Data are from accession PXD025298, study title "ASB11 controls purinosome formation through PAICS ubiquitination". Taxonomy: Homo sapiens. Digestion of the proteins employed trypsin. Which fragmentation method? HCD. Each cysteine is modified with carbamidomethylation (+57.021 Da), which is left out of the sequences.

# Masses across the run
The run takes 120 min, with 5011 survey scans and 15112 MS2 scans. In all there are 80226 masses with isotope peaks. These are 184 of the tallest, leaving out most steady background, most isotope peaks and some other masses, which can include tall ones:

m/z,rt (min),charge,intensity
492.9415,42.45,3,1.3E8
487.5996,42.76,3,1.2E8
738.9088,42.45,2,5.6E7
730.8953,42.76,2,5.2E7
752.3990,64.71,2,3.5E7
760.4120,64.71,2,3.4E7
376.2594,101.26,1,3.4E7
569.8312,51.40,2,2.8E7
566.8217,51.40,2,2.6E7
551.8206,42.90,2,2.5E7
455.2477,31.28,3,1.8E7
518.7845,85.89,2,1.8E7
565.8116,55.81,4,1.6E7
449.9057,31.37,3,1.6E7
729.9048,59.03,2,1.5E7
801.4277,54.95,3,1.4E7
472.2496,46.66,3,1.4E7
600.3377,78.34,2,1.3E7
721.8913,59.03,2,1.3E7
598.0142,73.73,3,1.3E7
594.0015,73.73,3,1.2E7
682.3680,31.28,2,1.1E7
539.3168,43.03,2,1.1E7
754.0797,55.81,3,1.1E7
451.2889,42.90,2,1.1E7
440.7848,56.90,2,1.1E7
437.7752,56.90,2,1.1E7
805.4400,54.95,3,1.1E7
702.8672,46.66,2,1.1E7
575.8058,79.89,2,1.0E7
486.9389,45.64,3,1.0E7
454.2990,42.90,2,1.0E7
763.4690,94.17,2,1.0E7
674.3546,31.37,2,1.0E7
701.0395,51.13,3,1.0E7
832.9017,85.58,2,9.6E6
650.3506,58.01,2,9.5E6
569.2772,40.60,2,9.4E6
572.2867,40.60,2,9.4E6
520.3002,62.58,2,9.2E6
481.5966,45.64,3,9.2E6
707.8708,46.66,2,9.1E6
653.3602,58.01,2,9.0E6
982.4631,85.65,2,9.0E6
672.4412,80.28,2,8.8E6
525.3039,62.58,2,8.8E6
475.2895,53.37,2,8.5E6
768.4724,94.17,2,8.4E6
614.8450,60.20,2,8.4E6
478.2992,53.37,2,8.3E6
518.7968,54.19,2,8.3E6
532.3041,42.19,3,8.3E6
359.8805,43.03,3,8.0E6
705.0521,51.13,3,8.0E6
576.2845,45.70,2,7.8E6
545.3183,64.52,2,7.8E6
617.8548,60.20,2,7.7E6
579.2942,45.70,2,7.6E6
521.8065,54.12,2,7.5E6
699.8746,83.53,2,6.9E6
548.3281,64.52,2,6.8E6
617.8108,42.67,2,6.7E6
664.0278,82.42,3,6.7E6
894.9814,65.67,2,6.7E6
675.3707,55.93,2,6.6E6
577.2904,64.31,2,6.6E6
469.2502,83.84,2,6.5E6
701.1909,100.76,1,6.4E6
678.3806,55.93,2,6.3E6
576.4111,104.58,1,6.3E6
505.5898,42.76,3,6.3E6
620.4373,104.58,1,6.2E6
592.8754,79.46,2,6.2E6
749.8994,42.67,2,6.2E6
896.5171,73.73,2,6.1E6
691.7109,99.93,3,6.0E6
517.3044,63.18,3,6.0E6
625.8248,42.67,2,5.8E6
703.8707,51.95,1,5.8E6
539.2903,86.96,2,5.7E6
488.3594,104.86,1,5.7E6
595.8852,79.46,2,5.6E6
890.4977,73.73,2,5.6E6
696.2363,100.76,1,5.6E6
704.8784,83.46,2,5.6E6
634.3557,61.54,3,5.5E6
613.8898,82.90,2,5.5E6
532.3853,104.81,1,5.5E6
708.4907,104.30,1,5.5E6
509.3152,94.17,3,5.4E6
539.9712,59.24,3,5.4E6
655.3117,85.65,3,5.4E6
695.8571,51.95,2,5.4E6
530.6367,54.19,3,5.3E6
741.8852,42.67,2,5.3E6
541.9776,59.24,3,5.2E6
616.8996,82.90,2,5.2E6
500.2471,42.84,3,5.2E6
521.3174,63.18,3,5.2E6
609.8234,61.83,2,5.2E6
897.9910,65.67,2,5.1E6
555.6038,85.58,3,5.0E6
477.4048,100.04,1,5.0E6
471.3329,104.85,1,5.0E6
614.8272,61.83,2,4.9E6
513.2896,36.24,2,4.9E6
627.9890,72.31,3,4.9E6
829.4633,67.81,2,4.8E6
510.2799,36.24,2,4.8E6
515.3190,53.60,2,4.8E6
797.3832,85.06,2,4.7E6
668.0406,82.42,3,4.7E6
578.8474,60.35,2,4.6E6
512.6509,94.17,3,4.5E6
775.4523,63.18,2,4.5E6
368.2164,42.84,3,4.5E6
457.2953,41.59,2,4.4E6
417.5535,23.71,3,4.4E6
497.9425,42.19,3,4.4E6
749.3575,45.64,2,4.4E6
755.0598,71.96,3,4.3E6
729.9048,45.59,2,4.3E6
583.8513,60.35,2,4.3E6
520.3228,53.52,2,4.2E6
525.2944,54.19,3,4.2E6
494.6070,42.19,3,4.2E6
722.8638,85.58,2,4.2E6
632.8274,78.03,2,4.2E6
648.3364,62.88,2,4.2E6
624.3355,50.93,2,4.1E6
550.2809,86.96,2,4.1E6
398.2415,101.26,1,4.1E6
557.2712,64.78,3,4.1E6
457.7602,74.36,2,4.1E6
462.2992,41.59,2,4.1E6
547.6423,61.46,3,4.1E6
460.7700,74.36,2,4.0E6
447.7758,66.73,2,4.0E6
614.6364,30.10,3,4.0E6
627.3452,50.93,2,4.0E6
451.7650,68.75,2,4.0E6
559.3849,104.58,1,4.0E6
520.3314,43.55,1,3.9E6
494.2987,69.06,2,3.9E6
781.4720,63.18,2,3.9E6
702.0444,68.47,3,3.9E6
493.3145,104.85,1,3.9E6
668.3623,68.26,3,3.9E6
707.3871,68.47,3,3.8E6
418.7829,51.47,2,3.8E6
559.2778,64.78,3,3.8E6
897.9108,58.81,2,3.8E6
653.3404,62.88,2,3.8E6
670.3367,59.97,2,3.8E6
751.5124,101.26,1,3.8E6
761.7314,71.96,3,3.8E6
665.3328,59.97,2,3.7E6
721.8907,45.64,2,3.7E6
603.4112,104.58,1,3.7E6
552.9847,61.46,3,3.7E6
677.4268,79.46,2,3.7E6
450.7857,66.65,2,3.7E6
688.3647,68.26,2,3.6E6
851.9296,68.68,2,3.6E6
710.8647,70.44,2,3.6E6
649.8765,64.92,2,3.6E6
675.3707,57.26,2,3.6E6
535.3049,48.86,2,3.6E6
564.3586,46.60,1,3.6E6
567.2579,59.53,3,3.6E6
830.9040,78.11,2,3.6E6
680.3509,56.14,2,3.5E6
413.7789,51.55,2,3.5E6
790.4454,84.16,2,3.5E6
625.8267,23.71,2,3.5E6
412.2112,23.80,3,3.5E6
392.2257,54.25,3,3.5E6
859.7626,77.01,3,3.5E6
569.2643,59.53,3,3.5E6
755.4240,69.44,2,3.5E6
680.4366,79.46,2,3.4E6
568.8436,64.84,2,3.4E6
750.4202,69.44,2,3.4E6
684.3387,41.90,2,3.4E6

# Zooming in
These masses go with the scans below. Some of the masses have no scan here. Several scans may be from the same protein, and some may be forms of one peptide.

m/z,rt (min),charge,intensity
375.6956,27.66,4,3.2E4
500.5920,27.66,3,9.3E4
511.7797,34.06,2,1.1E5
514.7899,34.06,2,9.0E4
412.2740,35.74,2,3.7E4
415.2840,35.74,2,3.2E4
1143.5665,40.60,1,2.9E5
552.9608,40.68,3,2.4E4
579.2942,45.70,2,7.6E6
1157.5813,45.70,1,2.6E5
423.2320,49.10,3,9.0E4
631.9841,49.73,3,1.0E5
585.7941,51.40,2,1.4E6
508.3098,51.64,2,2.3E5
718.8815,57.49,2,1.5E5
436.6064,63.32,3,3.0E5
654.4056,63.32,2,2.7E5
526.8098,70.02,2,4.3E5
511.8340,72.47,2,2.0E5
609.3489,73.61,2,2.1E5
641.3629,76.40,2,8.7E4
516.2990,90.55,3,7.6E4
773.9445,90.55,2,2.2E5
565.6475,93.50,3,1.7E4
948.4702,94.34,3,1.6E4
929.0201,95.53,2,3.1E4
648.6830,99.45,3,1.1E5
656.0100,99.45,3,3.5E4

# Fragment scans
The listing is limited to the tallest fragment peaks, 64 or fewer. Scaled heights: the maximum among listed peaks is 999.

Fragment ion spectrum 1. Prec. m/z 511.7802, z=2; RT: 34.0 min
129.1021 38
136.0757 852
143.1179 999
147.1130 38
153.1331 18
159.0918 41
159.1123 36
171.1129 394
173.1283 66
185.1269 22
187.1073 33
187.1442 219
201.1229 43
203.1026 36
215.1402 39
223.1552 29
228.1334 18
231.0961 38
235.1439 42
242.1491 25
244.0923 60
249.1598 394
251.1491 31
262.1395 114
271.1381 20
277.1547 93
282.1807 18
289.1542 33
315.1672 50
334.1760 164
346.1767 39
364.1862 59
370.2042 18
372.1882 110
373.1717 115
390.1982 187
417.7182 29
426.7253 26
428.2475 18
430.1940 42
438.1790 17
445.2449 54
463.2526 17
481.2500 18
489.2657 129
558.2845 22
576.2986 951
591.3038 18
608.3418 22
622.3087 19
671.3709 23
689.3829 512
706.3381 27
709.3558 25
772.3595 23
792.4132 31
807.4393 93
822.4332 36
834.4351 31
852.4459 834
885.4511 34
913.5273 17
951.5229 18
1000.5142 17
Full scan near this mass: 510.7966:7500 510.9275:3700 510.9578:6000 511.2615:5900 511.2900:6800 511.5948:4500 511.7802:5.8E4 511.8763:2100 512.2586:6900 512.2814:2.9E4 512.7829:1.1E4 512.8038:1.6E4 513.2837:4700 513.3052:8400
Annotation:
147.11	y1
262.14	y2
390.20	y3
489.27	y4
576.30	y5
689.38	y6
852.45	y7
426.73	y7^2
951.52	y8
171.11	b2
334.18	b3
129.10	y1-H2O
372.19	y3-H2O
373.17	y3-NH3
558.28	y5-H2O
671.37	y6-H2O
834.44	y7-H2O
417.72	y7-H2O^2
143.12	a2
159.11	internal SV-CO
173.13	internal IS-CO
187.11	internal SV
201.12	internal IS
228.13	internal VQ
244.09	internal QD
249.16	internal YI-CO
277.15	internal YI
315.17	internal SVQ
346.18	internal YIS-H2O
364.19	internal YIS
428.25	internal ISVQ
430.19	internal SVQD
463.25	internal VYIS
136.08	immonium Y
Assignment: AVYISVQDK
Probability correct: 99%
Source protein: Protein PBDC1 (PBDC1, Q9BVG4)

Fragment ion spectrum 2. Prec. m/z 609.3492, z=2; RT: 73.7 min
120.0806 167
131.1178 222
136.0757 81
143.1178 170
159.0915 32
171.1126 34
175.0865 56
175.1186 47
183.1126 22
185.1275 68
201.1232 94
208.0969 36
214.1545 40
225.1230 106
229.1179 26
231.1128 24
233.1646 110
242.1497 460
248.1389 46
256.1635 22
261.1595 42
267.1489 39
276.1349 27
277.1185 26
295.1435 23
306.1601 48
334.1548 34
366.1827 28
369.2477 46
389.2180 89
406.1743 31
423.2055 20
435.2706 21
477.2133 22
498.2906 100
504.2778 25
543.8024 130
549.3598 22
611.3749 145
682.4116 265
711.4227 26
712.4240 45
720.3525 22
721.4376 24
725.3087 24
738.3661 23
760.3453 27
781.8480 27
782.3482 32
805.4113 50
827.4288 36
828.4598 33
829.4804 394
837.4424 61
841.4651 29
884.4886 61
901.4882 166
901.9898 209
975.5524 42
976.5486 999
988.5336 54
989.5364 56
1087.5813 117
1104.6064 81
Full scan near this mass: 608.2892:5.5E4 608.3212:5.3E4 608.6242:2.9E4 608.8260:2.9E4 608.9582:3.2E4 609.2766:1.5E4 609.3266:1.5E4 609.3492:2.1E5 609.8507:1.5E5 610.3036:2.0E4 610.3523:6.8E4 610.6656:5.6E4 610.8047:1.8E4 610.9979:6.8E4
Annotation:
185.13	y1
256.16	y2
369.25	y3
498.29	y4
611.37	y5
682.41	y6
829.48	y7
976.55	y8
1104.61	y9
242.15	b2
389.22	b3
1087.58	y9-NH3
543.80	y9-H2O^2
225.12	b2-NH3
214.15	a2
248.14	internal QF-CO
267.15	internal FF-CO
276.13	internal QF
295.14	internal FF
366.18	internal FFA
423.21	internal QFF
120.08	immonium F
Assignment: IQFFAIEIAR[+10.0083]
Probability correct: 99%
Source protein: Protein PBDC1 (PBDC1, Q9BVG4)

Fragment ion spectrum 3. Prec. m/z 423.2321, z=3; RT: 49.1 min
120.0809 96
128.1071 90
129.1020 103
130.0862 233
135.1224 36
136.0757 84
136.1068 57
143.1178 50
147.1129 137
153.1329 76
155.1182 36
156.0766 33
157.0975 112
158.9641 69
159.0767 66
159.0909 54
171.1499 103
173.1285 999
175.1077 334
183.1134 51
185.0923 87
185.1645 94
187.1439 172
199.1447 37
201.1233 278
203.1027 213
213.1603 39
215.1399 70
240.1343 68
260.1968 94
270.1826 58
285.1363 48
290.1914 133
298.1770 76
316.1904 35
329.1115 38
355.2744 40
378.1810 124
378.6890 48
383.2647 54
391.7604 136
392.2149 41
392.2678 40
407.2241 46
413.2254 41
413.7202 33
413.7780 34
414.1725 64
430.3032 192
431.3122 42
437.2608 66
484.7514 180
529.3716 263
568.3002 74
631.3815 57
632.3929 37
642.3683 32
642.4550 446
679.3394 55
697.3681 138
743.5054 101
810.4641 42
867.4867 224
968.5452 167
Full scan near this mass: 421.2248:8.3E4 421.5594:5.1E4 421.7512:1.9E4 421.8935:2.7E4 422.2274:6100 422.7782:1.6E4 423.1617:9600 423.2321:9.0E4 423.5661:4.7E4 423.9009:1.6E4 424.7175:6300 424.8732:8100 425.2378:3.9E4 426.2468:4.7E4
Annotation:
153.13	y1
290.19	y2
437.26	y3
568.30	y4
484.75	y8^2
201.12	b2
135.12	y1-H2O
136.11	y1-NH3
679.34	y5-H2O
183.11	b2-H2O
173.13	a2
120.08	immonium F
Assignment: TVVTGIEMFHK[+6.0201]
Probability correct: 99%
Source protein: Elongation factor Tu, mitochondrial (TUFM, P49411)

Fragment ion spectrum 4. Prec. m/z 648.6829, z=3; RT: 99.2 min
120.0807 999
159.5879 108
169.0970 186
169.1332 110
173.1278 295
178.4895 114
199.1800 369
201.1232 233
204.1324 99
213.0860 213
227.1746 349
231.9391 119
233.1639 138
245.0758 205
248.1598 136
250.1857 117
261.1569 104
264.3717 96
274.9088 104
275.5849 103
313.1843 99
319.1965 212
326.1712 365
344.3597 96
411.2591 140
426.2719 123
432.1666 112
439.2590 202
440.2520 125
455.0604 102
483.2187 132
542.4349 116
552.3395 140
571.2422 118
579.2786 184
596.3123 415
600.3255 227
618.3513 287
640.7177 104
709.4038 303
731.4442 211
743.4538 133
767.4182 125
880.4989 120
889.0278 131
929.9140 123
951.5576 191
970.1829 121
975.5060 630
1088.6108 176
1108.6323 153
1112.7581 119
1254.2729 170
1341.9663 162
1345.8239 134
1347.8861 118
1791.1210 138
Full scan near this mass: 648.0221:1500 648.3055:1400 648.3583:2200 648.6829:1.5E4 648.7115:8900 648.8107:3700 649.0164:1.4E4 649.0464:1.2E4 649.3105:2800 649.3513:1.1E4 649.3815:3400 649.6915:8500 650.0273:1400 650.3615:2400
Annotation:
248.16	y2
319.20	y3
618.35	y6
731.44	y7
975.51	y9
1088.61	y10
483.22	b5
596.31	b6
709.40	b7
600.33	y6-H2O
579.28	b6-NH3
951.56	b9-H2O
120.08	immonium F
Assignment: ENAPAIIFIDEIDAIATK
Probability correct: 98%
Source protein: 26S proteasome regulatory subunit 6B (PSMC4, P43686)

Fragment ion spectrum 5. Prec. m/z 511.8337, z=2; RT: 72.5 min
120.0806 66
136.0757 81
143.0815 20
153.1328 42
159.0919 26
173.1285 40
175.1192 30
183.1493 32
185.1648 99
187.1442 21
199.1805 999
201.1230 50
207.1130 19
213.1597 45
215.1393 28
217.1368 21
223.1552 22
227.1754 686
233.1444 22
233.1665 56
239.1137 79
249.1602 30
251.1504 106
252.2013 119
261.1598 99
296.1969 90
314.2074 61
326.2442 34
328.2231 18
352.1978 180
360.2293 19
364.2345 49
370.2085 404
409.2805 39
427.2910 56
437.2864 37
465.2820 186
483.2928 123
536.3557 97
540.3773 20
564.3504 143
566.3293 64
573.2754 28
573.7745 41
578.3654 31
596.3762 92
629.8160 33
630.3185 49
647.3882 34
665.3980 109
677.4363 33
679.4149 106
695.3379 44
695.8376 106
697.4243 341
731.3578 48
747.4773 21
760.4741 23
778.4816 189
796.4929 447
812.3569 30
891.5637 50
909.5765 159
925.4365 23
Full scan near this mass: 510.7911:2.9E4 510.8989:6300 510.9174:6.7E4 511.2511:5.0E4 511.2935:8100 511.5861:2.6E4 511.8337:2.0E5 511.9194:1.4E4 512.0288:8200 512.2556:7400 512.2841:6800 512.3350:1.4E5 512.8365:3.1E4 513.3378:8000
Annotation:
370.21	y3
483.29	y4
596.38	y5
697.42	y6
796.49	y7
909.58	y8
227.18	b2
326.24	b3
427.29	b4
540.38	b5
891.56	b8
215.14	y2-H2O
352.20	y3-H2O
465.28	y4-H2O
578.37	y5-H2O
679.41	y6-H2O
778.48	y7-H2O
409.28	b4-H2O
437.29	b8-H2O^2
199.18	a2
173.13	internal VT-CO
185.16	internal LV-CO
201.12	internal VT
213.16	internal LV
223.16	internal LH-CO
239.11	internal HT
251.15	internal LH
296.20	internal LVT-H2O
314.21	internal LVT
328.22	internal TLL
364.23	internal LLH
Assignment: ILVTLLHTL
Probability correct: 99%
Source protein: Acetyl-CoA acetyltransferase, cytosolic (ACAT2, Q9BWD1)

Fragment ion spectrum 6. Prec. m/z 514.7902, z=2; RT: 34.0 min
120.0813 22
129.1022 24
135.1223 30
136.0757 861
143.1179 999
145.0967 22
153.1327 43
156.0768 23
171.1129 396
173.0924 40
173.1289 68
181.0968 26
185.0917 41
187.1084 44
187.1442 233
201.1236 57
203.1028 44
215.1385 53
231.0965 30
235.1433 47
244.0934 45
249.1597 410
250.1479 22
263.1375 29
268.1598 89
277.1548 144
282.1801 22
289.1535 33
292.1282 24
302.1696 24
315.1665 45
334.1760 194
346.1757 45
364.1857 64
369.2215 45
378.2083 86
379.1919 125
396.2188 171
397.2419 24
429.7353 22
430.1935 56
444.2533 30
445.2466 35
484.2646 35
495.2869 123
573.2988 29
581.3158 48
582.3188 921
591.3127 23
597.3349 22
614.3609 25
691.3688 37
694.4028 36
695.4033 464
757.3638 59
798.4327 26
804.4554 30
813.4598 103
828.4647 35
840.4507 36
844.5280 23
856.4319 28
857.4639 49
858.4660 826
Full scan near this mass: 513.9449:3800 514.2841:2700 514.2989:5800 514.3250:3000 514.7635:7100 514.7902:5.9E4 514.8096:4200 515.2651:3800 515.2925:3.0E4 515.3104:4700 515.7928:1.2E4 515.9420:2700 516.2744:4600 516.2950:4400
Against scan 1, the neutral mass is about 6.02 Da heavier. Shared peaks include scan 1's b2 and b3. Shifted by that mass: that scan's y1 to 153.13, y2 to 268.16, y3 to 396.22, y4 to 495.29, y5 to 582.32.
Annotation:
153.13	y1
268.16	y2
396.22	y3
495.29	y4
582.32	y5
695.40	y6
858.47	y7
429.74	y7^2
171.11	b2
334.18	b3
135.12	y1-H2O
250.15	y2-H2O
378.21	y3-H2O
379.19	y3-NH3
840.45	y7-H2O
143.12	a2
173.13	internal IS-CO
187.11	internal SV
201.12	internal IS
235.14	internal VY-CO
244.09	internal QD
249.16	internal YI-CO
263.14	internal VY
277.15	internal YI
315.17	internal SVQ
346.18	internal YIS-H2O
364.19	internal YIS
430.19	internal SVQD
136.08	immonium Y
Assignment: AVYISVQDK[+6.0201]
Probability correct: 99%
Source protein: Protein PBDC1 (PBDC1, Q9BVG4)

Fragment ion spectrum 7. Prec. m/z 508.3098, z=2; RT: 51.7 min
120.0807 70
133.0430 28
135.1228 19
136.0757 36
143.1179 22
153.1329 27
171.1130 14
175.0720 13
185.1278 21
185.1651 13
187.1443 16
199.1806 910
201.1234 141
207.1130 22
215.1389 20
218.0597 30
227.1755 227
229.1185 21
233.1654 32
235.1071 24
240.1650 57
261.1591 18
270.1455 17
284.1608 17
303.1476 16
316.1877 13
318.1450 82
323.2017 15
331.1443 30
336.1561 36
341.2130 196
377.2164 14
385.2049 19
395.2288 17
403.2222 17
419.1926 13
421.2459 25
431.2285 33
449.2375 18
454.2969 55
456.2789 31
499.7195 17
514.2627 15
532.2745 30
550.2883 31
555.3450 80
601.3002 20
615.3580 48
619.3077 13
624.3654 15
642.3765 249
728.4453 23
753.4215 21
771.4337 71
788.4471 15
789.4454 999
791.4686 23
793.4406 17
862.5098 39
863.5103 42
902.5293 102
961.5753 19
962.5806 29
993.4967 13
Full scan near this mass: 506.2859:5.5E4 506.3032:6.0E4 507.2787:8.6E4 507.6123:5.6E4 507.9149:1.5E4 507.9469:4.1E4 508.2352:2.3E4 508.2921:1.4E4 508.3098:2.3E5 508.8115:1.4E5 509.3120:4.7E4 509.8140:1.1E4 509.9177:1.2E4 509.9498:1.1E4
Annotation:
153.13	y1
240.17	y2
341.21	y3
454.30	y4
555.35	y5
642.38	y6
789.45	y7
395.23	y7^2
902.53	y8
227.18	b2
135.12	y1-H2O
323.20	y3-H2O
624.37	y6-H2O
771.43	y7-H2O
199.18	a2
187.14	internal TI-CO
207.11	internal FS-CO
215.14	internal TI
233.17	internal IF-CO
235.11	internal FS
261.16	internal IF
316.19	internal TIT
318.15	internal FST-H2O
336.16	internal FST
403.22	internal STIT
449.24	internal IFST
120.08	immonium F
Assignment: LIFSTITSK[+6.0201]
Probability correct: 99%
Source protein: 26S proteasome regulatory subunit 6B (PSMC4, P43686)

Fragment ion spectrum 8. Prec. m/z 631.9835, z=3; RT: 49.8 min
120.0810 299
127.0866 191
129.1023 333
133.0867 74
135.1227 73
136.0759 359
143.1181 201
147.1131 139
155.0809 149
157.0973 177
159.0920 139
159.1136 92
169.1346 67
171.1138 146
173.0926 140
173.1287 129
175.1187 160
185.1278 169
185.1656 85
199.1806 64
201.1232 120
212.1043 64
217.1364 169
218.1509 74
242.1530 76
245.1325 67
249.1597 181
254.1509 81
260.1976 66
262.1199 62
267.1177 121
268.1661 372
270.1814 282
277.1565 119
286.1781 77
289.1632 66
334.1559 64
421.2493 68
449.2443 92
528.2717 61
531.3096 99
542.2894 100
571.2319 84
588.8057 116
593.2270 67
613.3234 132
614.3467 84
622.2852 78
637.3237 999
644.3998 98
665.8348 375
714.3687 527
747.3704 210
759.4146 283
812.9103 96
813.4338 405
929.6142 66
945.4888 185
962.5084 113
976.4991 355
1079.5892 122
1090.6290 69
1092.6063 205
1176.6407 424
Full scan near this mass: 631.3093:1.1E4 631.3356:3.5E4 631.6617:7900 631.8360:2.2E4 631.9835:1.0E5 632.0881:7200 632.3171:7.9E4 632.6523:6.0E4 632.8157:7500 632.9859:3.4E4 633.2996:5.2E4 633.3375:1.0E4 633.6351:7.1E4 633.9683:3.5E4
Annotation:
147.11	y1
218.15	y2
637.32	y11^2
665.83	y12^2
747.37	y13^2
157.10	b2
270.18	b3
201.12	y2-NH3
129.10	a2
136.08	immonium Y
Assignment: GVLMYGPPGCGK[+114.0429]TMLAK
Probability correct: 65%
Alternative assignments: GVLMYGPPGCGKTMLAK[+114.0429] (35%)
Source protein: 26S proteasome regulatory subunit 6B (PSMC4, P43686)

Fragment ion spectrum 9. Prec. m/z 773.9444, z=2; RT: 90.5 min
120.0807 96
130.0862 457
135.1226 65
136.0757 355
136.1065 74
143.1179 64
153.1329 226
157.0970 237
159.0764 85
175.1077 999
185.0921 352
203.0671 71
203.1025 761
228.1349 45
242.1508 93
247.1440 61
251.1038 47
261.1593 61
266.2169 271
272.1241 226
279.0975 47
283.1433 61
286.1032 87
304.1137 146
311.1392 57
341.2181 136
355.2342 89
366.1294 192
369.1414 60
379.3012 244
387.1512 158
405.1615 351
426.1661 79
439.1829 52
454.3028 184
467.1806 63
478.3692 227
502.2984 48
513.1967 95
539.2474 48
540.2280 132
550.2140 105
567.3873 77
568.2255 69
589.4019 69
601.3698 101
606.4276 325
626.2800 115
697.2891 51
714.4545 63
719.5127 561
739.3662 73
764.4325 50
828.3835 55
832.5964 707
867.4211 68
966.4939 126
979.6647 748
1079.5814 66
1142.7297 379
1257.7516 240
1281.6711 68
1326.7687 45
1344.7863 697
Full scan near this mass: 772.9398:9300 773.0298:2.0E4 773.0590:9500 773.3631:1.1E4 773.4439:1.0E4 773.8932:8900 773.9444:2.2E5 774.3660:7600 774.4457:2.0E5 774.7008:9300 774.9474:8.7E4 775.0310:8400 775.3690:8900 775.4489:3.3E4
Annotation:
153.13	y1
266.22	y2
379.30	y3
478.37	y4
606.43	y5
719.51	y6
832.60	y7
979.66	y8
1142.73	y9
1257.75	y10
1344.79	y11
203.10	b2
405.16	b4
568.23	b5
828.38	b7
1281.67	b11
135.12	y1-H2O
136.11	y1-NH3
589.40	y5-NH3
1326.77	y11-H2O
185.09	b2-H2O
272.12	b3-H2O
387.15	b4-H2O
550.21	b5-H2O
697.29	b6-H2O
175.11	a2
540.23	a5
203.07	internal SD
228.13	internal QV
242.15	internal LQ
251.10	internal DY-CO
261.16	internal FL
279.10	internal DY
283.14	internal YF-CO
286.10	internal TSD-H2O
304.11	internal TSD
311.14	internal YF
341.22	internal LQV
355.23	internal LLQ
366.13	internal SDY
426.17	internal DYF
454.30	internal LLQV
467.18	internal TSDY
502.30	internal FLLQ
513.20	internal SDYF
539.25	internal DYFL
120.08	immonium F
136.08	immonium Y
Assignment: TTSDYFLLQVLLK[+6.0201]
Probability correct: 99%
Source protein: SUMO-activating enzyme subunit 1 (SAE1, Q9UBE0)

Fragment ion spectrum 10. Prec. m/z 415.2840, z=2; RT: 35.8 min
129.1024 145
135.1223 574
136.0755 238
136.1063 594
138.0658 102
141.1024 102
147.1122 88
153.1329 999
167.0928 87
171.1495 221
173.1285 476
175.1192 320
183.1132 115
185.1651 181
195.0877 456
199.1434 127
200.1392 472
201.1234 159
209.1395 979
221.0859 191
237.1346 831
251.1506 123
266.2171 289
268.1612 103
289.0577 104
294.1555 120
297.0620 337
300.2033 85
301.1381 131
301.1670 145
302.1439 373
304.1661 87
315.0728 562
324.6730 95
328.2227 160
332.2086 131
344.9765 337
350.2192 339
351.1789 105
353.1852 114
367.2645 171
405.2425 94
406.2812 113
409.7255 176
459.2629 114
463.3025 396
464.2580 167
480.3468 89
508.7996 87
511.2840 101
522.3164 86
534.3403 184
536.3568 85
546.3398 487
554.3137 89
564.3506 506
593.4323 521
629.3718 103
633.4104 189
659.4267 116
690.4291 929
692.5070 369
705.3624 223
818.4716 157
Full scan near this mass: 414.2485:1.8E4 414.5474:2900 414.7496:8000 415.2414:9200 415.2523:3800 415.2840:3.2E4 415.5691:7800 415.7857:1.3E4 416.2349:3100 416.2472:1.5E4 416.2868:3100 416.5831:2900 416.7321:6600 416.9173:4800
Annotation:
153.13	y1
266.22	y2
367.26	y3
480.35	y4
593.43	y5
692.51	y6
237.13	b2
350.22	b3
463.30	b4
564.35	b5
135.12	y1-H2O
136.11	y1-NH3
332.21	b3-H2O
546.34	b5-H2O
659.43	b6-H2O
209.14	a2
536.36	a5
406.28	parent-H2O^2
328.22	internal LLT
Assignment: HVLLTIK[+6.0201]
Probability correct: 50%
Alternative assignments: HVLLTLK[+6.0201] (50%)
Source protein: Ubiquitin-conjugating enzyme E2 S (UBE2S, Q16763) (or a close relative)

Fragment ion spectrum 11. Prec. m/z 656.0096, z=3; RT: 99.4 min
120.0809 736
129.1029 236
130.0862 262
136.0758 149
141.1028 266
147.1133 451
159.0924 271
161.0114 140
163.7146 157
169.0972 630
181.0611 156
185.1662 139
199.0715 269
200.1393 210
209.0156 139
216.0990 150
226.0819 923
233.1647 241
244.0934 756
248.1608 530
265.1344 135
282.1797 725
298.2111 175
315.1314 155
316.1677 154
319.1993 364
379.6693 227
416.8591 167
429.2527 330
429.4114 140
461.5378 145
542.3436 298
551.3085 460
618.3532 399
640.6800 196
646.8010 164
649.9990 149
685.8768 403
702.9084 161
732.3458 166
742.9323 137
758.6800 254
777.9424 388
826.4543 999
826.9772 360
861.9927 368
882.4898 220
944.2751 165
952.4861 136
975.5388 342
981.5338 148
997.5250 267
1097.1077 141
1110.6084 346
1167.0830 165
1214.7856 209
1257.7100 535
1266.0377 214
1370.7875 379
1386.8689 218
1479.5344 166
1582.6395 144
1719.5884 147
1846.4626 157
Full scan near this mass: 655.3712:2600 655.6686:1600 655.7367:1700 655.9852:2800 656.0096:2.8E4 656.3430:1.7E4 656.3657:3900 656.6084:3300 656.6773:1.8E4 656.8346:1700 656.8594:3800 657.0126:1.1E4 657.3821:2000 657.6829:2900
Compared with scan 4, this peptide measures about 21.98 Da heavier. Shared peaks include that scan's y2, y3 and y6.
Annotation:
147.11	y1
248.16	y2
319.20	y3
618.35	y6
685.88	y12^2
777.94	y14^2
826.45	y15^2
551.31	y15^3
861.99	y16^2
244.09	b2
315.13	b3
129.10	y1-H2O
130.09	y1-NH3
226.08	b2-H2O
216.10	a2
650.00	parent-H2O^3
141.10	internal AP-CO
169.10	internal AP
282.18	internal PAI
298.21	internal AII
542.34	internal PAIIF
120.08	immonium F
Assignment: ENAPAIIFIDEIDAIATK and a sodium ion in place of a proton (+21.982 Da), position not fixed by the fragments
Probability correct: 90%
Source protein: 26S proteasome regulatory subunit 6B (PSMC4, P43686)

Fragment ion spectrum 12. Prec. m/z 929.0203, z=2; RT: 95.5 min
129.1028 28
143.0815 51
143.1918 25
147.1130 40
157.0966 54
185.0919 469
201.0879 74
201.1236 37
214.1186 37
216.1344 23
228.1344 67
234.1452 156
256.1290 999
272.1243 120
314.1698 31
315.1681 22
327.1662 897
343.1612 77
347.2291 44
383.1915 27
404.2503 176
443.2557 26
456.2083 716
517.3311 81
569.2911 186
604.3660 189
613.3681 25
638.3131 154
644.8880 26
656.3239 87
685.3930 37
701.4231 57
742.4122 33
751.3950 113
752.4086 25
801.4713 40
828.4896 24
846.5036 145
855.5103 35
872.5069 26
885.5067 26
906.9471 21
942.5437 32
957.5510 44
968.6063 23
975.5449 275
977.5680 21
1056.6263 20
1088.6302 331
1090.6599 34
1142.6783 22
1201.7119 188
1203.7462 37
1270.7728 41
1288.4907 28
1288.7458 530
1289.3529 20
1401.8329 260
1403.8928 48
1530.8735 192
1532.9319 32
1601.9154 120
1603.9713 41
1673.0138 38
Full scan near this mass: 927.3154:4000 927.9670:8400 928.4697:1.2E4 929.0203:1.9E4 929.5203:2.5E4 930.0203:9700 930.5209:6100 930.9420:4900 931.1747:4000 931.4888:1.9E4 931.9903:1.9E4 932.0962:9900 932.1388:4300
Annotation:
147.11	y1
234.15	y2
347.23	y3
404.25	y4
517.33	y5
604.37	y6
846.50	y7
975.54	y8
1088.63	y9
1201.71	y10
1288.75	y11
1401.83	y12
701.42	y12^2
1530.87	y13
1601.92	y14
185.09	b2
256.13	b3
327.17	b4
456.21	b5
569.29	b6
656.32	b7
129.10	y1-H2O
216.13	y2-H2O
828.49	y7-H2O
638.31	b7-H2O
751.40	b8-H2O
157.10	a2
228.13	a3
143.08	internal AA
201.09	internal AE
201.12	internal LS
214.12	internal AAA
272.12	internal AAE
314.17	internal AEL
343.16	internal AAAE
443.26	internal K[+114.0429]SL
752.41	b8-H2O 13C
Assignment: [+42.0106]-AAAAELSLLEK[+114.0429]SLGLSK
Probability correct: 99%
Source protein: Eukaryotic translation elongation factor 1 epsilon-1 (EEF1E1, O43324)

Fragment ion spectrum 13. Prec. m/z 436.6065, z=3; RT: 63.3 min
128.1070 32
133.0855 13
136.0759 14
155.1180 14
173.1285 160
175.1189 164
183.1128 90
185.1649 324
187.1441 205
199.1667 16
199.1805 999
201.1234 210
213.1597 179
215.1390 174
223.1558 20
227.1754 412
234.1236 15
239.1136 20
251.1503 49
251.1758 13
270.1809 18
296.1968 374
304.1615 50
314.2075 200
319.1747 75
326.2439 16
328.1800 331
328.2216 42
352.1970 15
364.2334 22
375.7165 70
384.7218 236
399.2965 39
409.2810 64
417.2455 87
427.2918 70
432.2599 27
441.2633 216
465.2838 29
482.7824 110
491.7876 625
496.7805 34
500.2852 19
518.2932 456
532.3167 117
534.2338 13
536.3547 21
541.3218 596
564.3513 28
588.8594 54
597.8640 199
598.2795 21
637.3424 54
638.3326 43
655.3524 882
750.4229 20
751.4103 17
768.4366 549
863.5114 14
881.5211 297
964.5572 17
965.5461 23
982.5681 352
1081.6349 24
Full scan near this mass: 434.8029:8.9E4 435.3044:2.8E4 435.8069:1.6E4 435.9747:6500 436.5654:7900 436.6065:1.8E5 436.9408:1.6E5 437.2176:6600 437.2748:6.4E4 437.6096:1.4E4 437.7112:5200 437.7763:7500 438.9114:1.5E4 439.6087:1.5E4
Relative to scan 5, the neutral mass is about 285.14 Da heavier. Recurring here: scan 5's b2, b3 and b4. Moved by the same mass: scan 5's y3 to 655.35 (y5 here), y4 to 768.44 (y6 here), y5 to 881.52 (y7 here), y6 to 982.57 (y8 here), y7 to 1081.63 (y9 here).
Annotation:
175.12	y1
304.16	y2
417.25	y3
518.29	y4
655.35	y5
328.18	y5^2
768.44	y6
384.72	y6^2
881.52	y7
441.26	y7^2
982.57	y8
491.79	y8^2
1081.63	y9
541.32	y9^2
597.86	y10^2
227.18	b2
326.24	b3
427.29	b4
500.29	y4-H2O
637.34	y5-H2O
319.17	y5-H2O^2
750.42	y6-H2O
751.41	y6-NH3
375.72	y6-H2O^2
863.51	y7-H2O
432.26	y7-H2O^2
964.56	y8-H2O
965.55	y8-NH3
482.78	y8-H2O^2
532.32	y9-H2O^2
588.86	y10-H2O^2
409.28	b4-H2O
199.18	a2
399.30	a4
173.13	internal VT-CO
183.11	internal VT-H2O
185.16	internal LV-CO
187.14	internal TL-CO
201.12	internal VT
213.16	internal LV
215.14	internal TL
223.16	internal LH-CO
239.11	internal HT
251.15	internal LH
296.20	internal LVT-H2O
314.21	internal LVT
328.22	internal TLL
352.20	internal LHT
364.23	internal LLH
465.28	internal TLLH
Assignment: ILVTLLHTLER
Probability correct: 99%
Source protein: Acetyl-CoA acetyltransferase, cytosolic (ACAT2, Q9BWD1)

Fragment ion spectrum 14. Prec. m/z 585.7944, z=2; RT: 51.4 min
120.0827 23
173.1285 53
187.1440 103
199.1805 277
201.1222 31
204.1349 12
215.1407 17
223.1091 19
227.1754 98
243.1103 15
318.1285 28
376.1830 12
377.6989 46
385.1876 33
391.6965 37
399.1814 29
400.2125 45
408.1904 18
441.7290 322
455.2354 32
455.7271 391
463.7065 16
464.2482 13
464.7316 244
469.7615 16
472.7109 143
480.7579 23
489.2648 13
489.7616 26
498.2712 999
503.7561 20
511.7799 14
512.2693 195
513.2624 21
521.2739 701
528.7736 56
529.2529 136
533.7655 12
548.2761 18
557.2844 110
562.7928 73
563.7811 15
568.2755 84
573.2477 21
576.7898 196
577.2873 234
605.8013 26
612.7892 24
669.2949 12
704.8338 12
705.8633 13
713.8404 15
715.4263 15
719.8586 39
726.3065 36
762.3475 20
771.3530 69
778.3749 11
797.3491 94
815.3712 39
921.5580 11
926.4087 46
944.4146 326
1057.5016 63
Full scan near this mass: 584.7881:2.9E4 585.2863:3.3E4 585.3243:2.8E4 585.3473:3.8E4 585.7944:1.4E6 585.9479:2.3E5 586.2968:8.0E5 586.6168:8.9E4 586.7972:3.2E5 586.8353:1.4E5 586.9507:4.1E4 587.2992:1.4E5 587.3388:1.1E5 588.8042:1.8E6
Annotation: none
Assignment: not identified

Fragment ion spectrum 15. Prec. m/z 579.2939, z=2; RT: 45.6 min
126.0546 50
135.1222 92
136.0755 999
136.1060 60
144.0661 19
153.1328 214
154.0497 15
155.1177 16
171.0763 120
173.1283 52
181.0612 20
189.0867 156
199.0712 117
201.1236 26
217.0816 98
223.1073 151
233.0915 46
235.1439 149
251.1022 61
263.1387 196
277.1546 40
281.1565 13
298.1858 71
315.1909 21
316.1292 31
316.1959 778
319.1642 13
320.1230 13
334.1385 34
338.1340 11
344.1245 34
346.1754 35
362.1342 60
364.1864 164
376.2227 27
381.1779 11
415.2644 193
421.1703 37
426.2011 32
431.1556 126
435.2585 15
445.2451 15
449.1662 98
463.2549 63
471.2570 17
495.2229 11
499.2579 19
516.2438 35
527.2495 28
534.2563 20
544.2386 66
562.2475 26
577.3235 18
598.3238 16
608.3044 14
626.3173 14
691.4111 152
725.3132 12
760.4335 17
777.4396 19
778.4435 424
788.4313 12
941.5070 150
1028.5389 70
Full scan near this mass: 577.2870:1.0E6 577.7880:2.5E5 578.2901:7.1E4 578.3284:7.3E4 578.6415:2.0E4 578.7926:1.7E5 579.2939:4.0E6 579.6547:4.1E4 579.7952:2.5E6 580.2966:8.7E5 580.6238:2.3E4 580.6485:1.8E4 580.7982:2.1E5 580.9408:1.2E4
Annotation:
153.13	y1
316.20	y2
415.26	y3
691.41	y5
778.44	y6
941.51	y7
471.26	y7^2
1028.54	y8
217.08	b2
135.12	y1-H2O
136.11	y1-NH3
298.19	y2-H2O
281.16	y4-NH3^2
760.43	y6-H2O
199.07	b2-H2O
362.13	b3-H2O
449.17	b4-H2O
562.25	b5-H2O
725.31	b6-H2O
189.09	a2
173.13	internal SI-CO
201.12	internal SI
223.11	internal SY-CO
233.09	internal SY-H2O
235.14	internal YV-CO
251.10	internal SY
263.14	internal YV
277.15	internal IY
320.12	internal SYS-H2O
338.13	internal SYS
346.18	internal YSI-H2O
364.19	internal YSI
376.22	internal IYV
426.20	internal YVY
463.25	internal SIYV
527.25	internal YSIY
136.08	immonium Y
Assignment: ESYSIYVYK[+6.0201]
Probability correct: 99%
Source protein: Histone H2B type 3-B (H2BC26, Q8N257) (or a close relative)

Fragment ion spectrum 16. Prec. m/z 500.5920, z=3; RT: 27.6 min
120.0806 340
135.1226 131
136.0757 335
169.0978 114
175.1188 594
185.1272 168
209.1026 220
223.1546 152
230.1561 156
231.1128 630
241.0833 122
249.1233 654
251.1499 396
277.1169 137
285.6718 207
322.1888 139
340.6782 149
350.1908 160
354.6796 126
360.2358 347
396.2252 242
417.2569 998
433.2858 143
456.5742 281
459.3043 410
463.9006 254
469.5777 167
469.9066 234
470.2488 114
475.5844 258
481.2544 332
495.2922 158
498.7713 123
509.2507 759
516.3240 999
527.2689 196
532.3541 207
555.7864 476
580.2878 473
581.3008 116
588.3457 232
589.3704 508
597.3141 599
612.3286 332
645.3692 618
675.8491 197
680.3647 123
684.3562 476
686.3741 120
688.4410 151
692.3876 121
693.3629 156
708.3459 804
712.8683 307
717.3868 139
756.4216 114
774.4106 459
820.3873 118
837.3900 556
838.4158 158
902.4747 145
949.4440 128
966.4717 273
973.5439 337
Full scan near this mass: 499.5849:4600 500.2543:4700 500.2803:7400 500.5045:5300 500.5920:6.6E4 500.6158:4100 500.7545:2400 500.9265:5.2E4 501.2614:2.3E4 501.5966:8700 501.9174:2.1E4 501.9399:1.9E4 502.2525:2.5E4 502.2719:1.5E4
Annotation:
175.12	y1
417.26	y2
516.32	y3
645.37	y4
774.41	y5
902.47	y6
555.79	y8^2
612.33	y9^2
277.12	b2
509.25	b4-H2O
580.29	b5-H2O
708.35	b6-H2O
354.68	b6-H2O^2
837.39	b7-H2O
249.12	a2
209.10	internal HA
223.15	internal LH-CO
251.15	internal LH
322.19	internal LHA
120.08	immonium F
581.30	b5-H2O 13C
Assignment: EFLHAQEEVK[+114.0429]R
Probability correct: 99%
Source protein: 26S proteasome regulatory subunit 6B (PSMC4, P43686)

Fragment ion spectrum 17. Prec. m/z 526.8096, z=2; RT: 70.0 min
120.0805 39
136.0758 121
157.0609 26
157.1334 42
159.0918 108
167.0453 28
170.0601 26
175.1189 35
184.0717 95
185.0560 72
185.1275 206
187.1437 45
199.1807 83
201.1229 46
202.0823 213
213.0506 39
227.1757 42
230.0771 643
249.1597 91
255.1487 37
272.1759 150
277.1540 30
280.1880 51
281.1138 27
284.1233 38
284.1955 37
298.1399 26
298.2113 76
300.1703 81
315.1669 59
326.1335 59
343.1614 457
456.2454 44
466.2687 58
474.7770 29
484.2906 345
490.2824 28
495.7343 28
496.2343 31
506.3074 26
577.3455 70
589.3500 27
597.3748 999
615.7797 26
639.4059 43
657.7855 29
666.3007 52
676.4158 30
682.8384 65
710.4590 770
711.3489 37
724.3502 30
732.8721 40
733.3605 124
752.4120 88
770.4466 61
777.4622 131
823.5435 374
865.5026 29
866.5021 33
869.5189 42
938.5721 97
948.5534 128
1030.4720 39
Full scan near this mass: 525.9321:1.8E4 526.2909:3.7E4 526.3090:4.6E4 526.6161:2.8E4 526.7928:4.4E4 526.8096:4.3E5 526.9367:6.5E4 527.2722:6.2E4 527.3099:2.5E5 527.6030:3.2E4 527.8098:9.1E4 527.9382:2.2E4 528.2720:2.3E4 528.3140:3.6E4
Annotation:
185.13	y1
298.21	y2
484.29	y3
597.37	y4
710.46	y5
823.54	y6
938.57	y7
230.08	b2
343.16	b3
456.25	b4
213.05	b2-NH3
326.13	b3-NH3
202.08	a2
315.17	a3
199.18	internal LI-CO
227.18	internal LI
272.18	internal IW-CO
300.17	internal IW
159.09	immonium W
Assignment: NDLIIWIR[+10.0083]
Probability correct: 99%
Source protein: DNA excision repair protein ERCC-6-like (ERCC6L, Q2NKX8)

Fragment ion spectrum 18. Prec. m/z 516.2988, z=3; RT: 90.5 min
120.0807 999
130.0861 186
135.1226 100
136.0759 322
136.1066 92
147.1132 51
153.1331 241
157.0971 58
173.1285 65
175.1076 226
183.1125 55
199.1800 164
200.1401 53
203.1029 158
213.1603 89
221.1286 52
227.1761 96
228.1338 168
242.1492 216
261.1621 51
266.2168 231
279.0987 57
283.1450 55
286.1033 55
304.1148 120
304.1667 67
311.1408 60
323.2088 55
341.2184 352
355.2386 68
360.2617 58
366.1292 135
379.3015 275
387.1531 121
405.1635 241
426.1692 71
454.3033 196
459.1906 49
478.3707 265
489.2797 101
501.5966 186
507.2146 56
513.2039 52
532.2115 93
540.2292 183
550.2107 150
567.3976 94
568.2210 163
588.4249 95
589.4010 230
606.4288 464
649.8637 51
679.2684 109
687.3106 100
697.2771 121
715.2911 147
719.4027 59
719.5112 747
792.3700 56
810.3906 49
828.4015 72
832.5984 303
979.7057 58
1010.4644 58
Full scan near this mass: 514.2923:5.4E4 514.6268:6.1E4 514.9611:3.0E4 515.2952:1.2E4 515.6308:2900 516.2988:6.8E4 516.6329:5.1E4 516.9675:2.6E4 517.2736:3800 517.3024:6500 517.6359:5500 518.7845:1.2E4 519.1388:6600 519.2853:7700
Same neutral mass as scan 9, in a different charge state and at about the same time. Recurring here: that scan's b5, y1, y2, y3, y4, y5, y6 and y7.
Annotation:
153.13	y1
266.22	y2
379.30	y3
478.37	y4
606.43	y5
719.51	y6
360.26	y6^2
832.60	y7
203.10	b2
405.16	b4
568.22	b5
715.29	b6
135.12	y1-H2O
136.11	y1-NH3
589.40	y5-NH3
387.15	b4-H2O
550.21	b5-H2O
697.28	b6-H2O
175.11	a2
540.23	a5
199.18	internal LL-CO
200.14	internal QV-CO
213.16	internal VL
227.18	internal LL
228.13	internal QV
242.15	internal LQ
261.16	internal FL
279.10	internal DY
283.15	internal YF-CO
286.10	internal TSD-H2O
304.11	internal TSD
311.14	internal YF
341.22	internal LQV
355.24	internal LLQ
366.13	internal SDY
426.17	internal DYF
454.30	internal LLQV
513.20	internal SDYF
120.08	immonium F
136.08	immonium Y
Assignment: TTSDYFLLQVLLK[+6.0201]
Probability correct: 99%
Source protein: SUMO-activating enzyme subunit 1 (SAE1, Q9UBE0)

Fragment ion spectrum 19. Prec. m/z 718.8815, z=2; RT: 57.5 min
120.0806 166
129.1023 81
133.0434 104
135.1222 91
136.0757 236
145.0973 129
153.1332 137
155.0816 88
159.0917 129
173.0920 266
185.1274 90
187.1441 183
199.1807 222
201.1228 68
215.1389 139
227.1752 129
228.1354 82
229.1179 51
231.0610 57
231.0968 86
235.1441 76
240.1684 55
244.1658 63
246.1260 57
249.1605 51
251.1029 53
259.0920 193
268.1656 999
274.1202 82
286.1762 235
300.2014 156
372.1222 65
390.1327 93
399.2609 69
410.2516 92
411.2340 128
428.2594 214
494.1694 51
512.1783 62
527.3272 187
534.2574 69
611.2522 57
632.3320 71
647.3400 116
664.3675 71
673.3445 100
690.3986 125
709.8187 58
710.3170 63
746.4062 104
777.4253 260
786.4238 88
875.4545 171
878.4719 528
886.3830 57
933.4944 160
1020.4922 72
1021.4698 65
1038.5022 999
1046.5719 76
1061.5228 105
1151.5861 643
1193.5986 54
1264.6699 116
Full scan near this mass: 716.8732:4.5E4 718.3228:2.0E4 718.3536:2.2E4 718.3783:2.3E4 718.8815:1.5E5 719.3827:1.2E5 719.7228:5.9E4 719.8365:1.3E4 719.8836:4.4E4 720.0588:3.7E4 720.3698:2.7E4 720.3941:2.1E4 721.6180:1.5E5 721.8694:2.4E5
Annotation:
153.13	y1
300.20	y2
428.26	y3
527.33	y4
690.40	y5
777.43	y6
878.47	y7
1038.50	y8
1151.59	y9
1264.67	y10
173.09	b2
286.18	b3
399.26	b4
135.12	y1-H2O
410.25	y3-H2O
411.23	y3-NH3
1020.49	y8-H2O
1021.47	y8-NH3
155.08	b2-H2O
268.17	b3-H2O
145.10	a2
187.14	internal TI-CO
199.18	internal IL-CO
215.14	internal TI
227.18	internal IL
228.14	internal VQ
246.13	internal LC-CO
251.10	internal SY
274.12	internal LC
512.18	internal CTSY
120.08	immonium F
133.04	immonium C(cam)
136.08	immonium Y
Assignment: ATILCTSYVQFK[+6.0201]
Probability correct: 99%
Source protein: Replication protein A 14 kDa subunit (RPA3, P35244)

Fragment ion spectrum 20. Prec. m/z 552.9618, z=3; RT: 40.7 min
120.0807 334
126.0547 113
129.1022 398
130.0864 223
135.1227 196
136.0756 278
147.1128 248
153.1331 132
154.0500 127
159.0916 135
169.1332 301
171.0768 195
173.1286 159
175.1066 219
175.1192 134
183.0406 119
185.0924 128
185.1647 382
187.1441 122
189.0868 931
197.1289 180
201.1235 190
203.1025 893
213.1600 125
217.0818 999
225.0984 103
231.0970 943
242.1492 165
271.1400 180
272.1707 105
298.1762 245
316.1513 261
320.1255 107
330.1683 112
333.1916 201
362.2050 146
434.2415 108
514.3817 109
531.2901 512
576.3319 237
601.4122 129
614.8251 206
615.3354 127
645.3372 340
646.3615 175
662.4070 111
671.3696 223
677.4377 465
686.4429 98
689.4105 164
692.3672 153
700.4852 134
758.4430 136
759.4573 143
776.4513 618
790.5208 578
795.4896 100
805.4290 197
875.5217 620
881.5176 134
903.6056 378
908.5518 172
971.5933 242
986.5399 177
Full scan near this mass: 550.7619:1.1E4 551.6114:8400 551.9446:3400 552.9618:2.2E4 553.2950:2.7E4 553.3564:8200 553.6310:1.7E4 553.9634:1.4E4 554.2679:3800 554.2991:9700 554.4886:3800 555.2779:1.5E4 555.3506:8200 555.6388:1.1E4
Annotation:
147.11	y1
333.19	y2
434.24	y3
531.29	y4
645.34	y5
614.83	y9^2
217.08	b2
316.15	b3
671.37	b5
129.10	y1-H2O
130.09	y1-NH3
189.09	a2
159.09	immonium W
615.34	y9^2 13C
Assignment: SEVIK[+114.0429]NNLNPTWK
Probability correct: 99%
Source protein: Copine-1 (CPNE1, Q99829)

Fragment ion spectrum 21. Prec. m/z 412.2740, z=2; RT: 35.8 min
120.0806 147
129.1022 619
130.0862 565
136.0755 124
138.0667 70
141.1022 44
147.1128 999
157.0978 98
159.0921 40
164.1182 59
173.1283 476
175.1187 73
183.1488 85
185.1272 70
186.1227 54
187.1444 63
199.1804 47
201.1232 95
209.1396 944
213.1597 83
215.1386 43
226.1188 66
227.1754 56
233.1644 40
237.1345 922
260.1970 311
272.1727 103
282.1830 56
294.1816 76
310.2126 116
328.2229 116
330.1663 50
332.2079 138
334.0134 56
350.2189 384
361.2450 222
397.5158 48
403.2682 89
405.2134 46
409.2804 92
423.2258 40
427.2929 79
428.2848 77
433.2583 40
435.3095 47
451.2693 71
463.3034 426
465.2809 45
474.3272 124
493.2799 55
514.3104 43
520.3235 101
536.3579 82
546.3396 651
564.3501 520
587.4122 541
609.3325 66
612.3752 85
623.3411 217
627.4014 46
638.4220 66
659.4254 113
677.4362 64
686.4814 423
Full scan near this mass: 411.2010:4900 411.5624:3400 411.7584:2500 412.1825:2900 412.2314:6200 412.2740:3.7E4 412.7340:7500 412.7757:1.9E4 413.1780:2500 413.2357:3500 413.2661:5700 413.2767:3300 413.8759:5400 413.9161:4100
Annotation:
147.11	y1
260.20	y2
361.25	y3
474.33	y4
587.41	y5
686.48	y6
237.13	b2
350.22	b3
463.30	b4
564.35	b5
677.44	b6
129.10	y1-H2O
130.09	y1-NH3
332.21	b3-H2O
546.34	b5-H2O
659.43	b6-H2O
209.14	a2
435.31	a4
536.36	a5
403.27	parent-H2O^2
187.14	internal LT-CO
199.18	internal LL-CO
213.16	internal VL
215.14	internal LT
227.18	internal LL
310.21	internal LLT-H2O
328.22	internal LLT
427.29	internal VLLT
Assignment: HVLLTIK
Probability correct: 50%
Alternative assignments: HVLLTLK (50%)
Source protein: Ubiquitin-conjugating enzyme E2 S (UBE2S, Q16763) (or a close relative)

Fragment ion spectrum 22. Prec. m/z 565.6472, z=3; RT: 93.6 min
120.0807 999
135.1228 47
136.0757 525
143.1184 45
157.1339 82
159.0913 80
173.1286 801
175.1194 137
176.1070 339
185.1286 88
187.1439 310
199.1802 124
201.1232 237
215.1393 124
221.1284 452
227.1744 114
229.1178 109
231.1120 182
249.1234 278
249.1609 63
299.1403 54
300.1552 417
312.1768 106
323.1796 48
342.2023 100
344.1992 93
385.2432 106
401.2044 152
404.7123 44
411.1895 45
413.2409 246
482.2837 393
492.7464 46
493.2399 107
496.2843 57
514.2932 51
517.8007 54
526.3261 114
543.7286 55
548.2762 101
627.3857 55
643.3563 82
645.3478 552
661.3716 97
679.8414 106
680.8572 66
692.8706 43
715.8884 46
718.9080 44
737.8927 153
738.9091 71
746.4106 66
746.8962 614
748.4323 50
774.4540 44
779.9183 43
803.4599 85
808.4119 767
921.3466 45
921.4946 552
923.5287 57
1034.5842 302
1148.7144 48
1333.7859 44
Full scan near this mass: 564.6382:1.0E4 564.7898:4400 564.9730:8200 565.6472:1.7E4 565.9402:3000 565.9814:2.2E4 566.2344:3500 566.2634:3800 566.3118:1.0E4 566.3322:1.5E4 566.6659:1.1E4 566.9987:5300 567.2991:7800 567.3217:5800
Annotation:
175.12	y1
312.18	y2
482.28	y4
645.35	y5
323.18	y5^2
808.41	y6
404.71	y6^2
921.49	y7
1034.58	y8
517.80	y8^2
249.12	b2
548.28	b5
661.37	b6
774.45	b7
231.11	b2-H2O
344.20	b3-H2O
643.36	b6-H2O
221.13	a2
157.13	internal LA-CO
185.13	internal LA
187.14	internal TL-CO
199.18	internal IL-CO
201.12	internal DI-CO
215.14	internal TL
227.17	internal IL
229.12	internal DI
300.16	internal LAD
342.20	internal DIL
401.20	internal TLAD
413.24	internal LADI
120.08	immonium F
136.08	immonium Y
Assignment: FTLADILLYYGLHR
Probability correct: 99%
Source protein: Eukaryotic translation elongation factor 1 epsilon-1 (EEF1E1, O43324)

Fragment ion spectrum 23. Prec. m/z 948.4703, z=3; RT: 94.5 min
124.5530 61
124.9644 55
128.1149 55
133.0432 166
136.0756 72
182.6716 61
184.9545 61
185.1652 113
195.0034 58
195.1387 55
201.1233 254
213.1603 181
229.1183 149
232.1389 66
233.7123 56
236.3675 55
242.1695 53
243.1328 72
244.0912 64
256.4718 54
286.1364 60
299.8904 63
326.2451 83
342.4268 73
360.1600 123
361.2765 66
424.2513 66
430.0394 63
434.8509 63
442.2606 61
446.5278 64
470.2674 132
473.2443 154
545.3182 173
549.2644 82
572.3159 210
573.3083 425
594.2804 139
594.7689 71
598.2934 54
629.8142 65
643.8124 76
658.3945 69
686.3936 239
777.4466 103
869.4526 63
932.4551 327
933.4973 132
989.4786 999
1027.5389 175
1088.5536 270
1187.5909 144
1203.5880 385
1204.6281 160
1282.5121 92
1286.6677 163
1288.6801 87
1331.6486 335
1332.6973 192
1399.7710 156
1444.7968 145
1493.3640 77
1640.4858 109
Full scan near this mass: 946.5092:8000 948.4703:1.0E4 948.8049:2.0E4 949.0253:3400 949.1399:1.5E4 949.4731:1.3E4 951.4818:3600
Annotation:
232.14	y2
545.32	y5
932.46	y9
989.48	y10
1088.55	y11
1203.59	y12
1331.65	y13
229.12	b2
286.14	b3
1027.54	b9
1187.59	b10
594.28	b10^2
643.81	b11^2
598.29	b5-NH3
869.45	b15-H2O^2
201.12	a2
185.17	internal VL-CO
213.16	internal VL
243.13	internal EL
244.09	internal QD
326.25	internal VLL
470.27	internal LLQD
133.04	immonium C(cam)
Assignment: DIGSK[+114.0429]SDPLCVLLQDVGGGSWAELGR
Probability correct: 90%
Source protein: Copine-1 (CPNE1, Q99829)

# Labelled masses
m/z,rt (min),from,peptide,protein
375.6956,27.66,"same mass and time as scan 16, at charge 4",EFLHAQEEVK[+114.0429]R,PSMC4
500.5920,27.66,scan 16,EFLHAQEEVK[+114.0429]R,PSMC4
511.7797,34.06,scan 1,AVYISVQDK,PBDC1
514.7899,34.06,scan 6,AVYISVQDK[+6.0201],PBDC1
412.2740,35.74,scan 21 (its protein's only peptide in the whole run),HVLLTIK (I or L uncertain),UBE2S (or a close relative) (rests on one peptide)
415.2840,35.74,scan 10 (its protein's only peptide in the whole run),HVLLTIK[+6.0201] (I or L uncertain),UBE2S (or a close relative) (rests on one peptide)
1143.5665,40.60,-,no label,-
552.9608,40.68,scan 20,SEVIK[+114.0429]NNLNPTWK,CPNE1
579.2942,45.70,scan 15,ESYSIYVYK[+6.0201],H2BC26 (or a close relative)
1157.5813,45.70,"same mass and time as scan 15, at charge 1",ESYSIYVYK[+6.0201],H2BC26 (or a close relative)
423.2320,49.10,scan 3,TVVTGIEMFHK[+6.0201],TUFM
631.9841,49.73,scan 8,GVLMYGPPGCGK[+114.0429]TMLAK (site uncertain),PSMC4
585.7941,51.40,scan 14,no label,-
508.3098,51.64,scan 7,LIFSTITSK[+6.0201],PSMC4
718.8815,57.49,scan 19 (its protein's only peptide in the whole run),ATILCTSYVQFK[+6.0201],RPA3 (rests on one peptide)
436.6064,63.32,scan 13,ILVTLLHTLER,ACAT2
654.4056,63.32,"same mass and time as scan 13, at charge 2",ILVTLLHTLER,ACAT2
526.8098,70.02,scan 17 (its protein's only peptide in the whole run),NDLIIWIR[+10.0083],ERCC6L (rests on one peptide)
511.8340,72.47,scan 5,ILVTLLHTL,ACAT2
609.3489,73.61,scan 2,IQFFAIEIAR[+10.0083],PBDC1
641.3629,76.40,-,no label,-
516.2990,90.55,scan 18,TTSDYFLLQVLLK[+6.0201],SAE1
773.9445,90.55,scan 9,TTSDYFLLQVLLK[+6.0201],SAE1
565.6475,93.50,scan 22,FTLADILLYYGLHR,EEF1E1
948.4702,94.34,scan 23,DIGSK[+114.0429]SDPLCVLLQDVGGGSWAELGR,CPNE1
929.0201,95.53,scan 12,[+42.0106]-AAAAELSLLEK[+114.0429]SLGLSK,EEF1E1
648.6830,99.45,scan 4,ENAPAIIFIDEIDAIATK,PSMC4
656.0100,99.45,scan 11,"ENAPAIIFIDEIDAIATK, carrying a sodium ion in place of a proton (+21.982 Da) at an undetermined site",PSMC4

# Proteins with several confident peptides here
- Scans 1, 2 and 6: 2 peptides of Protein PBDC1 (PBDC1, Q9BVG4). These scans cover residues 140-149 and 157-165 of its 233 residues.
- Scans 4, 7, 8, 11 and 16: 4 peptides of 26S proteasome regulatory subunit 6B (PSMC4, P43686). These scans cover residues 71-81, 201-217, 256-273 and 343-351 of its 418 residues.
- Scans 5 and 13: 2 peptides of Acetyl-CoA acetyltransferase, cytosolic (ACAT2, Q9BWD1). These scans cover residues 362-372 of its 397 residues.
- Scans 12 and 22: 2 peptides of Eukaryotic translation elongation factor 1 epsilon-1 (EEF1E1, O43324). These scans cover residues 2-18 and 113-126 of its 174 residues.
- Scans 20 and 23: 2 peptides of Copine-1 (CPNE1, Q99829). These scans cover residues 21-46 and 178-190 of its 537 residues.